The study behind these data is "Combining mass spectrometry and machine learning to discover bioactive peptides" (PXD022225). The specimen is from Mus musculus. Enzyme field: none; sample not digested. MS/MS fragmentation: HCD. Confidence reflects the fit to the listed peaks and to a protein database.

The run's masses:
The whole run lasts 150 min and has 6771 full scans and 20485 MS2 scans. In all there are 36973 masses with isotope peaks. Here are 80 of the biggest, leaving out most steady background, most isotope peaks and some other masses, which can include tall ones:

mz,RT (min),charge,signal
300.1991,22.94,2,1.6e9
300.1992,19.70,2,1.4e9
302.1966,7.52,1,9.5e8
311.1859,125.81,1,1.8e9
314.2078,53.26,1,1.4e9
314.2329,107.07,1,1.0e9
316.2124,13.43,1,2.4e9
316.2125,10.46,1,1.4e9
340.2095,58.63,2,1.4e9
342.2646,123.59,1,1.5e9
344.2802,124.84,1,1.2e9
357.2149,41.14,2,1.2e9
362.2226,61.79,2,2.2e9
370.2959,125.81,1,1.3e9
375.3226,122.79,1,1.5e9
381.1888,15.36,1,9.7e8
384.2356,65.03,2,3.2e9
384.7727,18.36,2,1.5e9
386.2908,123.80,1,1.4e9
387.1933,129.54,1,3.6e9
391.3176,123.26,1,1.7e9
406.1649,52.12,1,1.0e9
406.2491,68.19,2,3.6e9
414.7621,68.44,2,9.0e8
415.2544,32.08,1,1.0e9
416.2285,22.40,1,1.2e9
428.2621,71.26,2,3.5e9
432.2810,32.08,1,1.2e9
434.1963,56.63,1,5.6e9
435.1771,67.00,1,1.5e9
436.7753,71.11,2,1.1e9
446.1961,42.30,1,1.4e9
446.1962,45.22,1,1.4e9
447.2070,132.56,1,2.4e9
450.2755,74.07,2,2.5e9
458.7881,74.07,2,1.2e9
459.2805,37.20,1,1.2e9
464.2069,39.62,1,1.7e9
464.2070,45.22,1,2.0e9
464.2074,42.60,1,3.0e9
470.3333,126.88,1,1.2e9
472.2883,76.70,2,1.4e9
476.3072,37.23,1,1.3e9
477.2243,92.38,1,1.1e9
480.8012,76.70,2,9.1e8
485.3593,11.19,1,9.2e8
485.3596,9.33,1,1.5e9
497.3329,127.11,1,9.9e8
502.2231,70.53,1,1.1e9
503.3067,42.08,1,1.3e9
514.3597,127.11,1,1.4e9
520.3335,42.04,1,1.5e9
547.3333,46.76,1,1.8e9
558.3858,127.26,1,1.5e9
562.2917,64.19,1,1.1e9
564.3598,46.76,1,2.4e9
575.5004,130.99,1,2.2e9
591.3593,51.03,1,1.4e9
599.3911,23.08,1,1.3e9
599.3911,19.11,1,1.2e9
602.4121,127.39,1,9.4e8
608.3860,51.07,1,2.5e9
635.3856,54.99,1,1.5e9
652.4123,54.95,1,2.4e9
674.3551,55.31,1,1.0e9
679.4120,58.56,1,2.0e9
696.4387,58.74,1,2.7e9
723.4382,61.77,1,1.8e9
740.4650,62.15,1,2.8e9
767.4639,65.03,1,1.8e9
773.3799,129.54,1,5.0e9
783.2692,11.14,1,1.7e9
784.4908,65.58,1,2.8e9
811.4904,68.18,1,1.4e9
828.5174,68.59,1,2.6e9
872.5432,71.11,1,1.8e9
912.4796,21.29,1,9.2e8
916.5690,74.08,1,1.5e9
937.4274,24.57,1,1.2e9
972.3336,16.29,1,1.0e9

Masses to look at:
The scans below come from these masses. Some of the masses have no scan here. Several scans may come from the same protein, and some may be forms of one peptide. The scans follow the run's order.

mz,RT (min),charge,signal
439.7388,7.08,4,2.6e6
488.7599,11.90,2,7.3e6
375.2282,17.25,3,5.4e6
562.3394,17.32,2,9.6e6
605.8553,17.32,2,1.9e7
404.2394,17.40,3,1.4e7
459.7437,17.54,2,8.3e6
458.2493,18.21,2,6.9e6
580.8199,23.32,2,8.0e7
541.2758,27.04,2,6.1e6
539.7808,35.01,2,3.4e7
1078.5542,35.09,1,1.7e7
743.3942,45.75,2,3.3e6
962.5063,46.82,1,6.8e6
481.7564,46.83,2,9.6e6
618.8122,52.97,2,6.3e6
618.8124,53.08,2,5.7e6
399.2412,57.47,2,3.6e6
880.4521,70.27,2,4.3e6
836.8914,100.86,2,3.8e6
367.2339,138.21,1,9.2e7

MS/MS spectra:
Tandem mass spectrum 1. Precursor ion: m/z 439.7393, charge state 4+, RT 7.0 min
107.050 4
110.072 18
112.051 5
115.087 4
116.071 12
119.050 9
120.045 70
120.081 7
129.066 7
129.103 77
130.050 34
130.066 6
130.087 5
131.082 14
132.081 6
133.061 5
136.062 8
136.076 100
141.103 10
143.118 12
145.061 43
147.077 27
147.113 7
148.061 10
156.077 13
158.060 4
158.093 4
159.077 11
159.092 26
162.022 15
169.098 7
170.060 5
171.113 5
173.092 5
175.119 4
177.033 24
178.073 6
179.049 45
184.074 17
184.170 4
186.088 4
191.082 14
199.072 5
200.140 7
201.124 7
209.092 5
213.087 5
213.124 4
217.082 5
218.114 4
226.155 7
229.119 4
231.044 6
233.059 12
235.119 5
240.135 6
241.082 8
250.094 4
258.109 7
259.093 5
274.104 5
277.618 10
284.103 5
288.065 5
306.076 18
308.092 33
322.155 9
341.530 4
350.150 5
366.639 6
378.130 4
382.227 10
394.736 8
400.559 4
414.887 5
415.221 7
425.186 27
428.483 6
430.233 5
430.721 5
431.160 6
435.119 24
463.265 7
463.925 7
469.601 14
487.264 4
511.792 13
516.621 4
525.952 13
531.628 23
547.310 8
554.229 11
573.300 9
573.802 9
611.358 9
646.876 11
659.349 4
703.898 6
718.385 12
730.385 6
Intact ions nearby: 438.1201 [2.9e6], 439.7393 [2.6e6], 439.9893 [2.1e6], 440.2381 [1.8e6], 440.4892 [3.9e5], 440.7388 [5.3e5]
Peak annotations: immonium H 110.072, y1-H2O+ 129.066, y1-NH3+ 130.050, immonium Y 136.076, y1+ 147.077, immonium W 159.092, y2-H2O+ 258.109, y2-NH3+ 259.093, a2+ 322.155, y8+++ 341.530, b2+ 350.150, y6++ 394.736, y7++ 463.265, y12+++ 469.601, y8++ 511.792, y13+++ 531.628, y9++ 547.310, y10++ 611.358, y11++ 646.876, y12++ 703.898
Match: YWNAKAPHKQKKEQ
Probability correct: 99%
Source protein: Mannose-P-dolichol utilization defect 1 protein (Mpdu1, Q9R0Q9)

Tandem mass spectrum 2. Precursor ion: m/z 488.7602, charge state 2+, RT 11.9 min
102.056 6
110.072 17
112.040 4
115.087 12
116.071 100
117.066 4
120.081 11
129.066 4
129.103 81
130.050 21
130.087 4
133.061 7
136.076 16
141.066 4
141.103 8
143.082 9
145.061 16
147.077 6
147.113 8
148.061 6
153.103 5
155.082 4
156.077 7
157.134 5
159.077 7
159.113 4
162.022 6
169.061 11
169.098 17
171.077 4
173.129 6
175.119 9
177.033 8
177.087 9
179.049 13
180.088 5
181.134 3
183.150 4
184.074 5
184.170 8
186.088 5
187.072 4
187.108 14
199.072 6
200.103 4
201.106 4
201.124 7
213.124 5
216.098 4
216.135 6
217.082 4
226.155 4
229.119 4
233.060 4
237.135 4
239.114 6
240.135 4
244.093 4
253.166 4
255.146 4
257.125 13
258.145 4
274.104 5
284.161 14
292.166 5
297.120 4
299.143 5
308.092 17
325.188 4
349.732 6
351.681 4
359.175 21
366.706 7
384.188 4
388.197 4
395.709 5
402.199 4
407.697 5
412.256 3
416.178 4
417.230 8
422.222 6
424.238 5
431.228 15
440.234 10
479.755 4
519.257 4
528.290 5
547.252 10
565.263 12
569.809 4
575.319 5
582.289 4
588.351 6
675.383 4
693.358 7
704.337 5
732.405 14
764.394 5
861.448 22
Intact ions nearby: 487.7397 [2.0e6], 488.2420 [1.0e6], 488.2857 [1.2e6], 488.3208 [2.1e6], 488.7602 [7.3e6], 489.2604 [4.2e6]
Peak annotations: a1+ 102.056, y1+ 116.071, b1+ 130.050, immonium Y 136.076, a2+ 159.077, b2-H2O+ 169.061, y2-H2O+ 169.098, b2+ 187.072, y2+ 187.108, b3+ 274.104, y3+ 284.161, b4-H2O+ 384.188, b7++ 395.709, b4+ 402.199, y4+ 412.256, b8-H2O++ 422.222, y8++ 424.238, b8++ 431.228, parent-H2O++ 479.755, b5-H2O+ 547.252, b5+ 565.263, y5+ 575.319, b6+ 693.358, b8+ 861.448
Match: (ac)-SGSKYKPAP
Probability correct: 99%
Source protein: NADH dehydrogenase [ubiquinone] 1 beta subcomplex subunit 4 (Ndufb4, Q9CQC7)

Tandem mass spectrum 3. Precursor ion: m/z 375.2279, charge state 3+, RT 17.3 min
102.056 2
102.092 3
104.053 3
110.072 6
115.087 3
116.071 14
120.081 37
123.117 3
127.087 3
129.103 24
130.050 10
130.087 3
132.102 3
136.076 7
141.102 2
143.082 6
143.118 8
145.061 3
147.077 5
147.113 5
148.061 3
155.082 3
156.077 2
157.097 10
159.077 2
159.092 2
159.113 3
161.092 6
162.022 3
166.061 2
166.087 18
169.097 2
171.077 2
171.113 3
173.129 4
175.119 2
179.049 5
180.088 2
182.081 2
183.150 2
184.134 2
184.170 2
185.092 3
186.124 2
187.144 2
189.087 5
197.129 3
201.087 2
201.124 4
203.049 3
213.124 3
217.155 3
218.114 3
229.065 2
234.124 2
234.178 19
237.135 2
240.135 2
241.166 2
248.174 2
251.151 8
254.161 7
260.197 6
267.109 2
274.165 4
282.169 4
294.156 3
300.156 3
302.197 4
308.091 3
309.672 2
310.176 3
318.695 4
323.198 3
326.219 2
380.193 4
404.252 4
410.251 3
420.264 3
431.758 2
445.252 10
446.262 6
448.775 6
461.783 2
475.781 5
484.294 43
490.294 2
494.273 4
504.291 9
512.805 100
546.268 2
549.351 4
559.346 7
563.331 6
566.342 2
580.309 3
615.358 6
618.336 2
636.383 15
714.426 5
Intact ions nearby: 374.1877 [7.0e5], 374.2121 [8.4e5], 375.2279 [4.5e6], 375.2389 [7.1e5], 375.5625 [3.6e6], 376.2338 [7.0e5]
Peak annotations: a2+ 129.103, y1-NH3+ 130.050, y1+ 147.077, b2+ 157.097, y2-NH3+ 201.087, y2+ 218.114, y9+++ 323.198, b4+ 410.251, y4+ 445.252, y9-NH3++ 475.781, y9++ 484.294, y10-NH3++ 504.291, y10++ 512.805, b6+ 566.342, y6+ 615.358, y7+ 714.426
Match: VGPRVGLARAQ
Probability correct: 99%
Source protein: Napsin-A (Napsa, O09043)

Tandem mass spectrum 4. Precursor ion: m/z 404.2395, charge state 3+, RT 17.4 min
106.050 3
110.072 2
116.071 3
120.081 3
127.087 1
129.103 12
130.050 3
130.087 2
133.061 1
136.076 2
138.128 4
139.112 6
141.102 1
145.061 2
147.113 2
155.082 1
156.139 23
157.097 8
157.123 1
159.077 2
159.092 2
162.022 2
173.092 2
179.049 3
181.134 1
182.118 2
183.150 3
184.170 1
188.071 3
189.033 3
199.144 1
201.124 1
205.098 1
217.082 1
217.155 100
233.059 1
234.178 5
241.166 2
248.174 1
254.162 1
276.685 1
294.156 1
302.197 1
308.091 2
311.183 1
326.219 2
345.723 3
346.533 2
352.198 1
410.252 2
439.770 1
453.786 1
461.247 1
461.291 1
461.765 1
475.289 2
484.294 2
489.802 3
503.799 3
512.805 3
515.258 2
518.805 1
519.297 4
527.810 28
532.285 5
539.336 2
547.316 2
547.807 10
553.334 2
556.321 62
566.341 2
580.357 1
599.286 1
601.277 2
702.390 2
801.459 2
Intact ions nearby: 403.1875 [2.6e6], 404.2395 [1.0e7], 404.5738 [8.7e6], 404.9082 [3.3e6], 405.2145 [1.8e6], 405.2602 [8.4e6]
Relative to scan 3, this peptide measures about 87.03 Da heavier. Recurring here: scan 3's b2+, b4+ and b6+. Shifted by that mass, divided by the ion's charge: scan 3's y4+ to 532.285 (y5+ here), y6+ to 702.390 (y7+ here), y7+ to 801.459 (y8+ here), y9++ to 527.810 (y10++ here), y10++ to 556.321 (y11++ here).
Peak annotations: y1+ 106.050, a2+ 129.103, b2+ 157.097, y2-NH3+ 217.082, GPR internal 311.183, b4+ 410.252, b9++ 453.786, y4+ 461.247, y5-NH3+ 515.258, y10-H2O++ 518.805, y10-NH3++ 519.297, y10++ 527.810, y5+ 532.285, y11-H2O++ 547.316, y11-NH3++ 547.807, b11++ 553.334, y11++ 556.321, b6+ 566.341, y7+ 702.390, y8+ 801.459
Match: VGPRVGLARAQS
Probability correct: 99%
Source protein: Napsin-A (Napsa, O09043)

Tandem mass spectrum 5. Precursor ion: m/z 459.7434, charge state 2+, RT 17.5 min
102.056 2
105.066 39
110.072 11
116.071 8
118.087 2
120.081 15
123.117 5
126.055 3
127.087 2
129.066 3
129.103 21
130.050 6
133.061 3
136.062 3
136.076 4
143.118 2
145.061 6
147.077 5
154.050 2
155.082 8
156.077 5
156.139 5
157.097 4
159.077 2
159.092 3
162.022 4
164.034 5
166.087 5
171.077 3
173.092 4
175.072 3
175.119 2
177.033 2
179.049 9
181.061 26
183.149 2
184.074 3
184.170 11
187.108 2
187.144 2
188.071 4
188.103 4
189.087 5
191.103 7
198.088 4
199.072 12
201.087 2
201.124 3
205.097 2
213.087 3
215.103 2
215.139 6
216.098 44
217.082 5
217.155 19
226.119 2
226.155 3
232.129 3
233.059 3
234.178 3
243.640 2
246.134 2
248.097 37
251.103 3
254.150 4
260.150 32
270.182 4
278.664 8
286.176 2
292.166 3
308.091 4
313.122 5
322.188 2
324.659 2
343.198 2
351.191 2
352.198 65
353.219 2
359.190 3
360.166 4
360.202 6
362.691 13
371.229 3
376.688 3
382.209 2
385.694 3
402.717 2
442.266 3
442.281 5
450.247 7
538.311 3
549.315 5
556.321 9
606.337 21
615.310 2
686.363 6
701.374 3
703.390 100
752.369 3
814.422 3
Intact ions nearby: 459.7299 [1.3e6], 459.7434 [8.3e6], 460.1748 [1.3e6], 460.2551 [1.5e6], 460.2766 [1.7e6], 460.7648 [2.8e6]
Peak annotations: immonium F 120.081, y1+ 166.087, a2+ 188.103, b2-H2O+ 198.088, b2-NH3+ 199.072, b2+ 216.098, PGV internal 254.150, y2+ 322.188, y6++ 352.198, QPGV internal 382.209, y3+ 450.247, PGVQR internal 538.311, y4+ 549.315, y5+ 606.337, y6-NH3+ 686.363, y6+ 703.390, y7-NH3+ 814.422
Match: SQPGVQRF
Probability correct: 98%
Source protein: BAG family molecular chaperone regulator 3 (Bag3, Q9JLV1)

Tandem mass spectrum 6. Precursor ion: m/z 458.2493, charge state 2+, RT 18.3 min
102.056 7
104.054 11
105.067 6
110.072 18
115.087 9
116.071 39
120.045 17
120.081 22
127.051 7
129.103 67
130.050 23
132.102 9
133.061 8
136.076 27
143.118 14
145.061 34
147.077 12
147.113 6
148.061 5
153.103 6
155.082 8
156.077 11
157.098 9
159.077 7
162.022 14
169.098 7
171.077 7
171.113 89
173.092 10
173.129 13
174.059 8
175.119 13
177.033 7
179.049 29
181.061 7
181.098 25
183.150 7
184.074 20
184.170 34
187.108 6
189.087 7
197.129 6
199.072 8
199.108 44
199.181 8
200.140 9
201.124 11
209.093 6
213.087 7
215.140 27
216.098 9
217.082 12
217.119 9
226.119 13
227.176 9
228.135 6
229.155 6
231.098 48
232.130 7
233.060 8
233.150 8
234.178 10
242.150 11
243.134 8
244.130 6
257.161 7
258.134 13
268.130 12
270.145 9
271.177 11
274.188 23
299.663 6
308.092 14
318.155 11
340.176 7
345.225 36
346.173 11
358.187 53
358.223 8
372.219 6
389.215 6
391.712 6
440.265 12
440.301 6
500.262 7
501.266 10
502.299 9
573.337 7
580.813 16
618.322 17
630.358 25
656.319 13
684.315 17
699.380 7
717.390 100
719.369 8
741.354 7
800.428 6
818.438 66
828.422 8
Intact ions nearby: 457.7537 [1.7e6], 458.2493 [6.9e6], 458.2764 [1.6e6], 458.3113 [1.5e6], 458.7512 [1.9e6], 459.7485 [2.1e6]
Peak annotations: a2+ 171.113, b2-H2O+ 181.098, b2+ 199.108, SGA internal 216.098, GAL internal 242.150, y2-NH3+ 257.161, b3-H2O+ 268.130, y2+ 274.188, y3+ 389.215, y4+ 502.299, y5+ 573.337, y6+ 630.358, y7-H2O+ 699.380, y7+ 717.390, y8-H2O+ 800.428, y8+ 818.438
Match: PTSGALDRV
Probability correct: 99%
Source protein: Phosphoglucomutase-1 (Pgm1, Q9D0F9)

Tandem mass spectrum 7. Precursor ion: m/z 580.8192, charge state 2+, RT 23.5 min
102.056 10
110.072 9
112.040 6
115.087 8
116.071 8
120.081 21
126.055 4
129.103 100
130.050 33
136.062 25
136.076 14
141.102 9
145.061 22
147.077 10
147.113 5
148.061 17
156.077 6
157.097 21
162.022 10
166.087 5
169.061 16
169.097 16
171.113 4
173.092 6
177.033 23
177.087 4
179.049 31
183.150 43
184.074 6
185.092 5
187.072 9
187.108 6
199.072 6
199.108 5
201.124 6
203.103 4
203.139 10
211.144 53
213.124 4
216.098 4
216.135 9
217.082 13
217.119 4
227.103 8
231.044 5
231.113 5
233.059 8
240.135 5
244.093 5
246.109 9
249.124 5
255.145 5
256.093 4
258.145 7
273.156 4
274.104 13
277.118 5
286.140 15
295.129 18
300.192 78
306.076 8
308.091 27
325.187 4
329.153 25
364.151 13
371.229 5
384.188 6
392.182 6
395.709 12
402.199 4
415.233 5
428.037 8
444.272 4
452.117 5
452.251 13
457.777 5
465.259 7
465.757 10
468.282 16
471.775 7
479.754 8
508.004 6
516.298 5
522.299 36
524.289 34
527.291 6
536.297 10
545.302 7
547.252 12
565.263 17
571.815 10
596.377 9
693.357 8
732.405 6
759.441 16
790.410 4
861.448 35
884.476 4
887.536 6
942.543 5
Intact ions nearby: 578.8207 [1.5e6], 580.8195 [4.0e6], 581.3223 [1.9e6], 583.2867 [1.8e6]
Compared with scan 2, this peptide measures about 184.12 Da heavier. Shared peaks include that scan's b1+, b2+, b3+, b4+, b5+, b6+, b7++ and b8+. Shifted by that mass: scan 2's y1+ to 300.192 (y3+ here), y2+ to 371.229 (y4+ here), y3+ to 468.282 (y5+ here), y4+ to 596.377 (y6+ here), y5+ to 759.441 (y7+ here).
Peak annotations: a1+ 102.056, b1+ 130.050, immonium Y 136.076, b2-H2O+ 169.061, b2+ 187.072, y2+ 203.139, a3+ 246.109, GSK-H2O internal 255.145, b3-H2O+ 256.093, GSK internal 273.156, b3+ 274.104, y3+ 300.192, y4+ 371.229, b4-H2O+ 384.188, b7++ 395.709, b4+ 402.199, y8++ 444.272, y5+ 468.282, b9++ 479.754, y10++ 516.298, b10-H2O++ 527.291, b10++ 536.297, b5-H2O+ 547.252, b5+ 565.263, parent-H2O++ 571.815, y6+ 596.377, b6+ 693.357, y7+ 759.441, b7+ 790.410, b8+ 861.448, y8+ 887.536
Match: (ac)-SGSKYKPAPLA
Probability correct: 99%
Source protein: NADH dehydrogenase [ubiquinone] 1 beta subcomplex subunit 4 (Ndufb4, Q9CQC7)

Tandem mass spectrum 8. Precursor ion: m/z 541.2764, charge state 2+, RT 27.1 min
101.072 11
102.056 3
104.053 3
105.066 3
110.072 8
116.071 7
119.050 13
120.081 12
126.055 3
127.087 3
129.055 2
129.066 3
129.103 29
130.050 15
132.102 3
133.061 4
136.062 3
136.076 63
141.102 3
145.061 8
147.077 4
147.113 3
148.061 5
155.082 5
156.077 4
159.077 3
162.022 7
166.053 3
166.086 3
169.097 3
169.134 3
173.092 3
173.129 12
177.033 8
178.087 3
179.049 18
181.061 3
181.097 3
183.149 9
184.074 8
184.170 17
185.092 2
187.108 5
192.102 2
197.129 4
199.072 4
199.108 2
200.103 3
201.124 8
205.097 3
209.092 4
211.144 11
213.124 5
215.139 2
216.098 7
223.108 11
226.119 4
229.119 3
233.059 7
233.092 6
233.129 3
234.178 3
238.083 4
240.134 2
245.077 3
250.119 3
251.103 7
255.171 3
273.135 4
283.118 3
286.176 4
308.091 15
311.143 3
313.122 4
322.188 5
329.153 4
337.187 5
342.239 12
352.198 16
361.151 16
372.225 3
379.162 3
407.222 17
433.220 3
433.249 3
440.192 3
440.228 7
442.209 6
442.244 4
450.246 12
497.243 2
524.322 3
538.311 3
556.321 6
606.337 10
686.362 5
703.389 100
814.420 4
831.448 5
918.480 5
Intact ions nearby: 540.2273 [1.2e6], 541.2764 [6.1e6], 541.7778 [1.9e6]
Compared with scan 5, this peptide measures about 163.07 Da heavier. Shared peaks include scan 5's y1+, y2+, y3+, y5+, y6+ and y6++. Moved by the same mass: that scan's b2+ to 379.162 (b3+ here).
Peak annotations: immonium Q 101.072, immonium F 120.081, immonium Y 136.076, y1+ 166.086, a2+ 223.108, b2-H2O+ 233.092, b2+ 251.103, y2+ 322.188, y6++ 352.198, b3-H2O+ 361.151, b3+ 379.162, y3-NH3+ 433.220, y3+ 450.246, PGVQR internal 538.311, y5+ 606.337, y6-NH3+ 686.362, y6+ 703.389, y7-NH3+ 814.420, y7+ 831.448, y8+ 918.480
Match: YSQPGVQRF
Probability correct: 99%
Source protein: BAG family molecular chaperone regulator 3 (Bag3, Q9JLV1)

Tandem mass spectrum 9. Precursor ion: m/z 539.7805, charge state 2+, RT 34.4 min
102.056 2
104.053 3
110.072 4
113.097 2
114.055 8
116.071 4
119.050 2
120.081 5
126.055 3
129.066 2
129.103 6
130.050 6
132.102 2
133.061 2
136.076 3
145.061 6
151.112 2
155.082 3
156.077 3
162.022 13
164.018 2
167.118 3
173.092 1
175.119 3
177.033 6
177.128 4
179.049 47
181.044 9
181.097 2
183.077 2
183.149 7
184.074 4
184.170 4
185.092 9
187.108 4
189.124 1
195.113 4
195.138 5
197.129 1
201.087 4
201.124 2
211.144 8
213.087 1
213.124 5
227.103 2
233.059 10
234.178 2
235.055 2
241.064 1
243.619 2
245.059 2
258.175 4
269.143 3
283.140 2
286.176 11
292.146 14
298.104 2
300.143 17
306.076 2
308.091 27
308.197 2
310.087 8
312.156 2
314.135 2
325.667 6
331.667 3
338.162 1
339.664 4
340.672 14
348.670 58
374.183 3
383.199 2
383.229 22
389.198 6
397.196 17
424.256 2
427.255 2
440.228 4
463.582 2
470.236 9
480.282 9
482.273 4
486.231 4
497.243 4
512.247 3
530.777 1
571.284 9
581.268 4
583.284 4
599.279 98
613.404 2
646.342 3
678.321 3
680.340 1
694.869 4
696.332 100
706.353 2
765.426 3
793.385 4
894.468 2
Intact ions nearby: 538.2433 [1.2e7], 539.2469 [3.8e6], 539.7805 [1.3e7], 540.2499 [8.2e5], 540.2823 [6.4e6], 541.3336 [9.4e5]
Peak annotations: immonium E 102.056, b1+ 114.055, PP-CO internal 167.118, AE-CO internal 173.092, AE-H2O internal 183.077, PL-CO internal 183.149, b2+ 185.092, y2+ 189.124, PP internal 195.113, AE internal 201.087, PL internal 211.144, EP internal 227.103, y3+ 286.176, b5++ 300.143, PPL internal 308.197, b3+ 314.135, b6-H2O++ 339.664, b6++ 348.670, y4+ 383.229, b7++ 397.196, b4+ 470.236, y5+ 480.282, AERE internal 486.231, EREP internal 512.247, parent-H2O++ 530.777, a5+ 571.284, b5-H2O+ 581.268, b5+ 599.279, b6-H2O+ 678.321, b6+ 696.332, y7+ 765.426, b7+ 793.385, y8+ 894.468
Match: (ac)-AAEREPPPLG
Probability correct: 99%
Source protein: Sorting nexin-2 (Snx2, Q9CWK8)

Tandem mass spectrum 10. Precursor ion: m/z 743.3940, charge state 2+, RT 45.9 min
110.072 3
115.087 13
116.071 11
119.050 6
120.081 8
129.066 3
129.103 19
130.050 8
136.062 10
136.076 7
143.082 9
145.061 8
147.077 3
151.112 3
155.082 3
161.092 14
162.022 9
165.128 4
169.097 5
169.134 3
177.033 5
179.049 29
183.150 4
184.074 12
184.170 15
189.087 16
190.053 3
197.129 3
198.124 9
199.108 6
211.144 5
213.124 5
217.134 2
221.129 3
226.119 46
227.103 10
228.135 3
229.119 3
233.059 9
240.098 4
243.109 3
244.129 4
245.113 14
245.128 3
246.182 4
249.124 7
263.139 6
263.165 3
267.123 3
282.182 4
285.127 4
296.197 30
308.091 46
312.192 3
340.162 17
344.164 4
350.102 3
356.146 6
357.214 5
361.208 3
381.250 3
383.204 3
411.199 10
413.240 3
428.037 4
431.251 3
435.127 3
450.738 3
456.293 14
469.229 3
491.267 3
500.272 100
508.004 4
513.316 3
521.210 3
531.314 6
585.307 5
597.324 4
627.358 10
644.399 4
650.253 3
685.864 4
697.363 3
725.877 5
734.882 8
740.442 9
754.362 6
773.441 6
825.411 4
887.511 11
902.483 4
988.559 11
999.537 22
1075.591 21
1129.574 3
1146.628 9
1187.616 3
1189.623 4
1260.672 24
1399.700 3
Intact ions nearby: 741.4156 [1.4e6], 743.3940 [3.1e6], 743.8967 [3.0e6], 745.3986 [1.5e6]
Peak annotations: immonium F 120.081, a2+ 198.124, b2+ 226.119, PAL internal 282.182, b3+ 340.162, y4+ 357.214, a4+ 383.204, b4+ 411.199, y5+ 513.316, y6+ 627.358, y13-H2O++ 685.864, b13-NH3++ 697.363, parent-NH3++ 734.882, y7+ 740.442, y8+ 887.511, y9+ 988.559, y10+ 1075.591, b10+ 1129.574, y11+ 1146.628, y12+ 1260.672
Match: PQNASTFINRPALG
Probability correct: 98%
Source protein: 4-aminobutyrate aminotransferase, mitochondrial (Abat, P61922)

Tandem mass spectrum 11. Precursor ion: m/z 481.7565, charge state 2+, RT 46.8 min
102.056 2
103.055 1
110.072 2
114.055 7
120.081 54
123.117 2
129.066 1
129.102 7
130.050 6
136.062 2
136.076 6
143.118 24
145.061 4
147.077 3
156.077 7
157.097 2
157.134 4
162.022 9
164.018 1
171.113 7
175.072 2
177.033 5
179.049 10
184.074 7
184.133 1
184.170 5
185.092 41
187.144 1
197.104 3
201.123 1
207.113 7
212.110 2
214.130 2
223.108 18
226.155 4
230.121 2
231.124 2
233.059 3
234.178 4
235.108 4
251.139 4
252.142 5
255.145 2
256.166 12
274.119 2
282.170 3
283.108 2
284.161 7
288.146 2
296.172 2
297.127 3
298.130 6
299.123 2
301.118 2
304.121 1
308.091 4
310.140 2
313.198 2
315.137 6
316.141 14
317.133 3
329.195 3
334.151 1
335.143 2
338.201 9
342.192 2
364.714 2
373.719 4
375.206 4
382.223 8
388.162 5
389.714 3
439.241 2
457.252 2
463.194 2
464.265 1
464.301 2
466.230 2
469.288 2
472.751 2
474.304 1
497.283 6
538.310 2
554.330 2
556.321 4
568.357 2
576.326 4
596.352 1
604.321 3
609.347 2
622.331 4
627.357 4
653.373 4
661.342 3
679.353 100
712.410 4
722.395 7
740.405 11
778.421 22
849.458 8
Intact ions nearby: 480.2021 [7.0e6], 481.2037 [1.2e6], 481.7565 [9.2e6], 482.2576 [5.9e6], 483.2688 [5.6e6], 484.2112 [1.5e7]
Peak annotations: b1+ 114.055, immonium F 120.081, AV-CO internal 143.118, GS internal 145.061, a2+ 157.097, AV internal 171.113, b2+ 185.092, SF-CO internal 207.113, GR internal 214.130, y2+ 223.108, SF internal 235.108, a3+ 256.166, b3+ 284.161, y3+ 310.140, VGR internal 313.198, y8++ 389.714, y5+ 466.230, a5+ 469.288, parent-H2O++ 472.751, b5+ 497.283, a6+ 568.357, b6+ 596.352, y6-H2O+ 604.321, y6+ 622.331, b7+ 653.373, y7-H2O+ 661.342, y7+ 679.353, a8+ 712.410, b8-H2O+ 722.395, b8+ 740.405, y8+ 778.421, y9+ 849.458
Match: (ac)-AAVGRVGSFG
Probability correct: 99%
Source protein: Cytoplasmic dynein 1 light intermediate chain 1 (Dync1li1, Q8R1Q8)

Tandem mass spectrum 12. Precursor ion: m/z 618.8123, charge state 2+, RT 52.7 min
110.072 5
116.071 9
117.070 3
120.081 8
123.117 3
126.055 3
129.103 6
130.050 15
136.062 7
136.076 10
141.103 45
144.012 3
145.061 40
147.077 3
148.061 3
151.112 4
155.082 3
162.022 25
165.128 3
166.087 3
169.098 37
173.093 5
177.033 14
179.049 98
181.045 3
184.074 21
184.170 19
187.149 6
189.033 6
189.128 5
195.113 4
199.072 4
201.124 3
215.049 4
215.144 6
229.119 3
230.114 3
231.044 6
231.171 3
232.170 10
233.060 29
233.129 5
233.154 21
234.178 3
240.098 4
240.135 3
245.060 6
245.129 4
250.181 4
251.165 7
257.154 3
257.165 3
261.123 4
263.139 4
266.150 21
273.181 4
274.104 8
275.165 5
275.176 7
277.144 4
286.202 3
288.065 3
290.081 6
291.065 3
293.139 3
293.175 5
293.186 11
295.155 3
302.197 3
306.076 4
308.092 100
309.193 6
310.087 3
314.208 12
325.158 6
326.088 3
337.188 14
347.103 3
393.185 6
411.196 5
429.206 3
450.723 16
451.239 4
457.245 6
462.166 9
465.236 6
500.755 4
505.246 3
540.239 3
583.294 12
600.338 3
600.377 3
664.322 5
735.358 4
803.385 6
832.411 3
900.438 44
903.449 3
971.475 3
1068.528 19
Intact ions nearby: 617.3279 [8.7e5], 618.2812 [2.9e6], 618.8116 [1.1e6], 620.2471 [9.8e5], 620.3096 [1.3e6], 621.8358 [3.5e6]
Peak annotations: immonium H 110.072, immonium F 120.081, a2+ 141.103, y1+ 166.087, b2+ 169.098, b3+ 266.150, a4+ 309.193, b4+ 337.188, y8++ 450.723, b10++ 500.755, y11++ 583.294, PPFQGH internal 664.322, y7+ 803.385, y8+ 900.438, y9+ 971.475, y10+ 1068.528
Match: APPAPPFQGHAF
Probability correct: 99%
Source protein: Protein numb homolog (Numb, Q9QZS3)

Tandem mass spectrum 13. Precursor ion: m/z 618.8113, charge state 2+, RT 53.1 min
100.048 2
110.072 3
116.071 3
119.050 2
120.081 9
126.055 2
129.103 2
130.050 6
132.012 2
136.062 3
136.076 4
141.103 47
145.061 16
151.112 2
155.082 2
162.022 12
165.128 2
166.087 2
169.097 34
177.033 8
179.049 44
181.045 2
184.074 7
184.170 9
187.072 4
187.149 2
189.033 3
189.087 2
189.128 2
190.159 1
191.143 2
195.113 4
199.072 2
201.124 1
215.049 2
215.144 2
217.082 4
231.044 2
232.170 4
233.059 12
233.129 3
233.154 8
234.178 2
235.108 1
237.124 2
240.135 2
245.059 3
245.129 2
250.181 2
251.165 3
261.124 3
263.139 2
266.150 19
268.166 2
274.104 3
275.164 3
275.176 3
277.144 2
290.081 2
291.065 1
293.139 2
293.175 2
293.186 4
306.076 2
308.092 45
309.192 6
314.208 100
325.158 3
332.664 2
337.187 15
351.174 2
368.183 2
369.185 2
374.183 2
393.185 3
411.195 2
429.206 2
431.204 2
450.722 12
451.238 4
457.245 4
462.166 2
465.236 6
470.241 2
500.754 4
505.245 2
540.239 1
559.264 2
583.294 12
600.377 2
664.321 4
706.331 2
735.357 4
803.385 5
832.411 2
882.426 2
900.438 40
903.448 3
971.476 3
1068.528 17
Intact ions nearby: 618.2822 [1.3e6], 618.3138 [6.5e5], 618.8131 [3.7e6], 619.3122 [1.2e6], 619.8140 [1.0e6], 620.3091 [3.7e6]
The same precursor as scan 12 and at about the same time. The peaks in common include that scan's b10++, y1+, y7+, y8+, y8++, y9+, y10+ and y11++.
Peak annotations: immonium H 110.072, immonium F 120.081, a2+ 141.103, y1+ 166.087, b2+ 169.097, y2+ 237.124, b3+ 266.150, a4+ 309.192, b4+ 337.187, y3+ 374.183, y4+ 431.204, y8++ 450.722, PPFQ internal 470.241, b10++ 500.754, y5+ 559.264, y11++ 583.294, PPFQGH internal 664.321, y6+ 706.331, y7+ 803.385, y8+ 900.438, y9+ 971.476, y10+ 1068.528
Match: APPAPPFQGHAF
Probability correct: 99%
Source protein: Protein numb homolog (Numb, Q9QZS3)

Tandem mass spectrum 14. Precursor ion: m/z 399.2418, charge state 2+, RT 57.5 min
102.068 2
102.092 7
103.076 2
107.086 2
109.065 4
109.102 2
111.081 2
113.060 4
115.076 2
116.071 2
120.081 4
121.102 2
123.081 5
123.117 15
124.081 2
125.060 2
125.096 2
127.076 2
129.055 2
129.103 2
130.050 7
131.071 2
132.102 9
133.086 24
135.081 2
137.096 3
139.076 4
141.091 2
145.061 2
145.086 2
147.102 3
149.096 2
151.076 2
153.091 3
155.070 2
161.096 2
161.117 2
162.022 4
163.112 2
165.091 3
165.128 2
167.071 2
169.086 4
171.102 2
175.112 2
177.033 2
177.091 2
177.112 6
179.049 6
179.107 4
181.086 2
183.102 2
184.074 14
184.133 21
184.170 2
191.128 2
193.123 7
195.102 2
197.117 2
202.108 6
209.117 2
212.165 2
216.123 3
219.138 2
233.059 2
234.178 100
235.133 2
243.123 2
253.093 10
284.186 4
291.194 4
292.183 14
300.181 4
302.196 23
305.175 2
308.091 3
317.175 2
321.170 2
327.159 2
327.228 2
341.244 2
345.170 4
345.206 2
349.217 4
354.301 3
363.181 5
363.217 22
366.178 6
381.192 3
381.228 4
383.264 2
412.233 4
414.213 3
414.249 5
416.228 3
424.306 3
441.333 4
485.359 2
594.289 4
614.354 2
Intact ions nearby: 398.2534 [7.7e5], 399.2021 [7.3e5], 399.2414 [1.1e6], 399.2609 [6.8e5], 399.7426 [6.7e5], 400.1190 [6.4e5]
Peak annotations: nothing assigned
Match: no confident match

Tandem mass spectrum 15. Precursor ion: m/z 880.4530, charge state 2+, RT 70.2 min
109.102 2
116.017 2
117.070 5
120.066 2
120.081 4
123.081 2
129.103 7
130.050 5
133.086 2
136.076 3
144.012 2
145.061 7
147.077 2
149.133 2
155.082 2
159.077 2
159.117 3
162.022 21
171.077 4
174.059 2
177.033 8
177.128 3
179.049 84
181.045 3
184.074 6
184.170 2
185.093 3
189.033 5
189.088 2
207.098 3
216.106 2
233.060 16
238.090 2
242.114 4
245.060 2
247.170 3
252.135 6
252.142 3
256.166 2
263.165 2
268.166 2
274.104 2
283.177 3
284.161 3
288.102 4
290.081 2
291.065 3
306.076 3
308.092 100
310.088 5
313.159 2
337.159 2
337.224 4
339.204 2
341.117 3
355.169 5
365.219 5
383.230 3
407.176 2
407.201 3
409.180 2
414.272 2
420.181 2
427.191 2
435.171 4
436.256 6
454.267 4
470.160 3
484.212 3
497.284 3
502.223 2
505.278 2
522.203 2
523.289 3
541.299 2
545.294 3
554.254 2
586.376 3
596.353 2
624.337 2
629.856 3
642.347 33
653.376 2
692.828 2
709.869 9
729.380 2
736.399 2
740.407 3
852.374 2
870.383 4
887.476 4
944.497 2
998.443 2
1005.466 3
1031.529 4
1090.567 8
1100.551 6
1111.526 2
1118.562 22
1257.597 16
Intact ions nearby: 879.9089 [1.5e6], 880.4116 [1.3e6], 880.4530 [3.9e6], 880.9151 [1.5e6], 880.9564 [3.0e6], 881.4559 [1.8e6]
Compared with scan 11, the neutral mass is about 797.39 Da heavier. Shared peaks include that scan's b2+, b3+, b5+, b6+, b7+ and b8+.
Peak annotations: y1+ 120.066, immonium F 120.081, b2+ 185.093, y2-H2O+ 189.088, y2+ 207.098, a3+ 256.166, b3+ 284.161, b5+ 497.284, y6+ 545.294, b6+ 596.353, y7-H2O+ 624.337, y7+ 642.347, b7+ 653.376, y8+ 729.380, b8+ 740.407, b9+ 887.476, b10+ 944.497, b11+ 1031.529, a12+ 1090.567, b12-H2O+ 1100.551, b12+ 1118.562
Match: (ac)-AAVGRVGSFGSSPPGLAST
Probability correct: 99%
Source protein: Cytoplasmic dynein 1 light intermediate chain 1 (Dync1li1, Q8R1Q8)

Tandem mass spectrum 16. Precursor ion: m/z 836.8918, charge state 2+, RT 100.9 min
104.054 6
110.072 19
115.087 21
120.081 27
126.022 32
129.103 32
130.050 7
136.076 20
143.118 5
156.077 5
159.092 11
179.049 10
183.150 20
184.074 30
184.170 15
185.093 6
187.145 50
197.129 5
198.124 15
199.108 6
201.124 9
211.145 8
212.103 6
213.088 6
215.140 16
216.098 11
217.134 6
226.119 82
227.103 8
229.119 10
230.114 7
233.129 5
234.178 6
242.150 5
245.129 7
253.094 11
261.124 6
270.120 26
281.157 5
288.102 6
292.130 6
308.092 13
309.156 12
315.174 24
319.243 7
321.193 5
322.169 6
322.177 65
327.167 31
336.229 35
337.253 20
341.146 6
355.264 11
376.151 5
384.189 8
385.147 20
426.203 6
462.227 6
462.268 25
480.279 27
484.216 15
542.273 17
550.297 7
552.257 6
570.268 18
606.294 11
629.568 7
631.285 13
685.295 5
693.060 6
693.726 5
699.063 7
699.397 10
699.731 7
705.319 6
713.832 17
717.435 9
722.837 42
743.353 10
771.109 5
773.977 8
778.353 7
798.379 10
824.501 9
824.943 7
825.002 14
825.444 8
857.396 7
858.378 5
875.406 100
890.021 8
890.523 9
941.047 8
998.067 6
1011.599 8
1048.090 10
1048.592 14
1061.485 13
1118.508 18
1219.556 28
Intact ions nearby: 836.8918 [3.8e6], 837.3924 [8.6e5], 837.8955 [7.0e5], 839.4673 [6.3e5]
Peak annotations: immonium H 110.072, immonium F 120.081, immonium W 159.092, a2+ 201.124, b2+ 229.119, y2-NH3+ 253.094, y2+ 270.120, PQT-H2O internal 309.156, PQT internal 327.167, DPQ internal 341.146, PQTG internal 384.189, y3+ 385.147, y4+ 484.216, PQTGW internal 570.268, PFFVD internal 606.294, y5+ 631.285, y12-H2O++ 713.832, y12++ 722.837, PFFVDH internal 743.353, y6+ 778.353, b7+ 798.379, y7-H2O+ 857.396, y7-NH3+ 858.378, y7+ 875.406, y8+ 1061.485, y9+ 1118.508, y10+ 1219.556
Match: IDPQTGWPFFVDHN
Probability correct: 99%
Source protein: BAG family molecular chaperone regulator 3 (Bag3, Q9JLV1)

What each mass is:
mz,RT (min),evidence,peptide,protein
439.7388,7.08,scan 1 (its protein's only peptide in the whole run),YWNAKAPHKQKKEQ,Mpdu1 (rests on one peptide)
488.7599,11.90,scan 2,(ac)-SGSKYKPAP,Ndufb4
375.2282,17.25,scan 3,VGPRVGLARAQ,Napsa
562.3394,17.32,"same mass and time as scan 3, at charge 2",VGPRVGLARAQ,Napsa
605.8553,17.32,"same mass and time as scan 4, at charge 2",VGPRVGLARAQS,Napsa
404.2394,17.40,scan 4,VGPRVGLARAQS,Napsa
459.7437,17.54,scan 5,SQPGVQRF,Bag3
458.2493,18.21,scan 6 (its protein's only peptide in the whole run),PTSGALDRV,Pgm1 (rests on one peptide)
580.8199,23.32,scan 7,(ac)-SGSKYKPAPLA,Ndufb4
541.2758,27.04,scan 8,YSQPGVQRF,Bag3
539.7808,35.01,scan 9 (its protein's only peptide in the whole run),(ac)-AAEREPPPLG,Snx2 (rests on one peptide)
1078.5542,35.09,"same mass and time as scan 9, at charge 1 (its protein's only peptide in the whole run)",(ac)-AAEREPPPLG,Snx2 (rests on one peptide)
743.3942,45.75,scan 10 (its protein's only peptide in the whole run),PQNASTFINRPALG,Abat (rests on one peptide)
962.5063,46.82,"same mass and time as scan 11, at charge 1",(ac)-AAVGRVGSFG,Dync1li1
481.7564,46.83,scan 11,(ac)-AAVGRVGSFG,Dync1li1
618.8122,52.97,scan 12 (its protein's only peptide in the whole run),APPAPPFQGHAF,Numb (rests on one peptide)
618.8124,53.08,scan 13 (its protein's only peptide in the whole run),APPAPPFQGHAF,Numb (rests on one peptide)
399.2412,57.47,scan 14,unlabelled,-
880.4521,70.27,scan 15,(ac)-AAVGRVGSFGSSPPGLAST,Dync1li1
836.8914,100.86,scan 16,IDPQTGWPFFVDHN,Bag3
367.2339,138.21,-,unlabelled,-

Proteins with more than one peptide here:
- Scans 2 and 7: 2 peptides of NADH dehydrogenase [ubiquinone] 1 beta subcomplex subunit 4 (Ndufb4, Q9CQC7). These scans cover residues 2-12 of its 129 residues.
- Scans 3 and 4: 2 peptides of Napsin-A (Napsa, O09043). These scans cover residues 387-398 of its 419 residues.
- Scans 5, 8 and 16: 3 peptides of BAG family molecular chaperone regulator 3 (Bag3, Q9JLV1). These scans cover residues 32-45 and 116-124 of its 577 residues.
- Scans 11 and 15: 2 peptides of Cytoplasmic dynein 1 light intermediate chain 1 (Dync1li1, Q8R1Q8). These scans cover residues 2-20 of its 523 residues.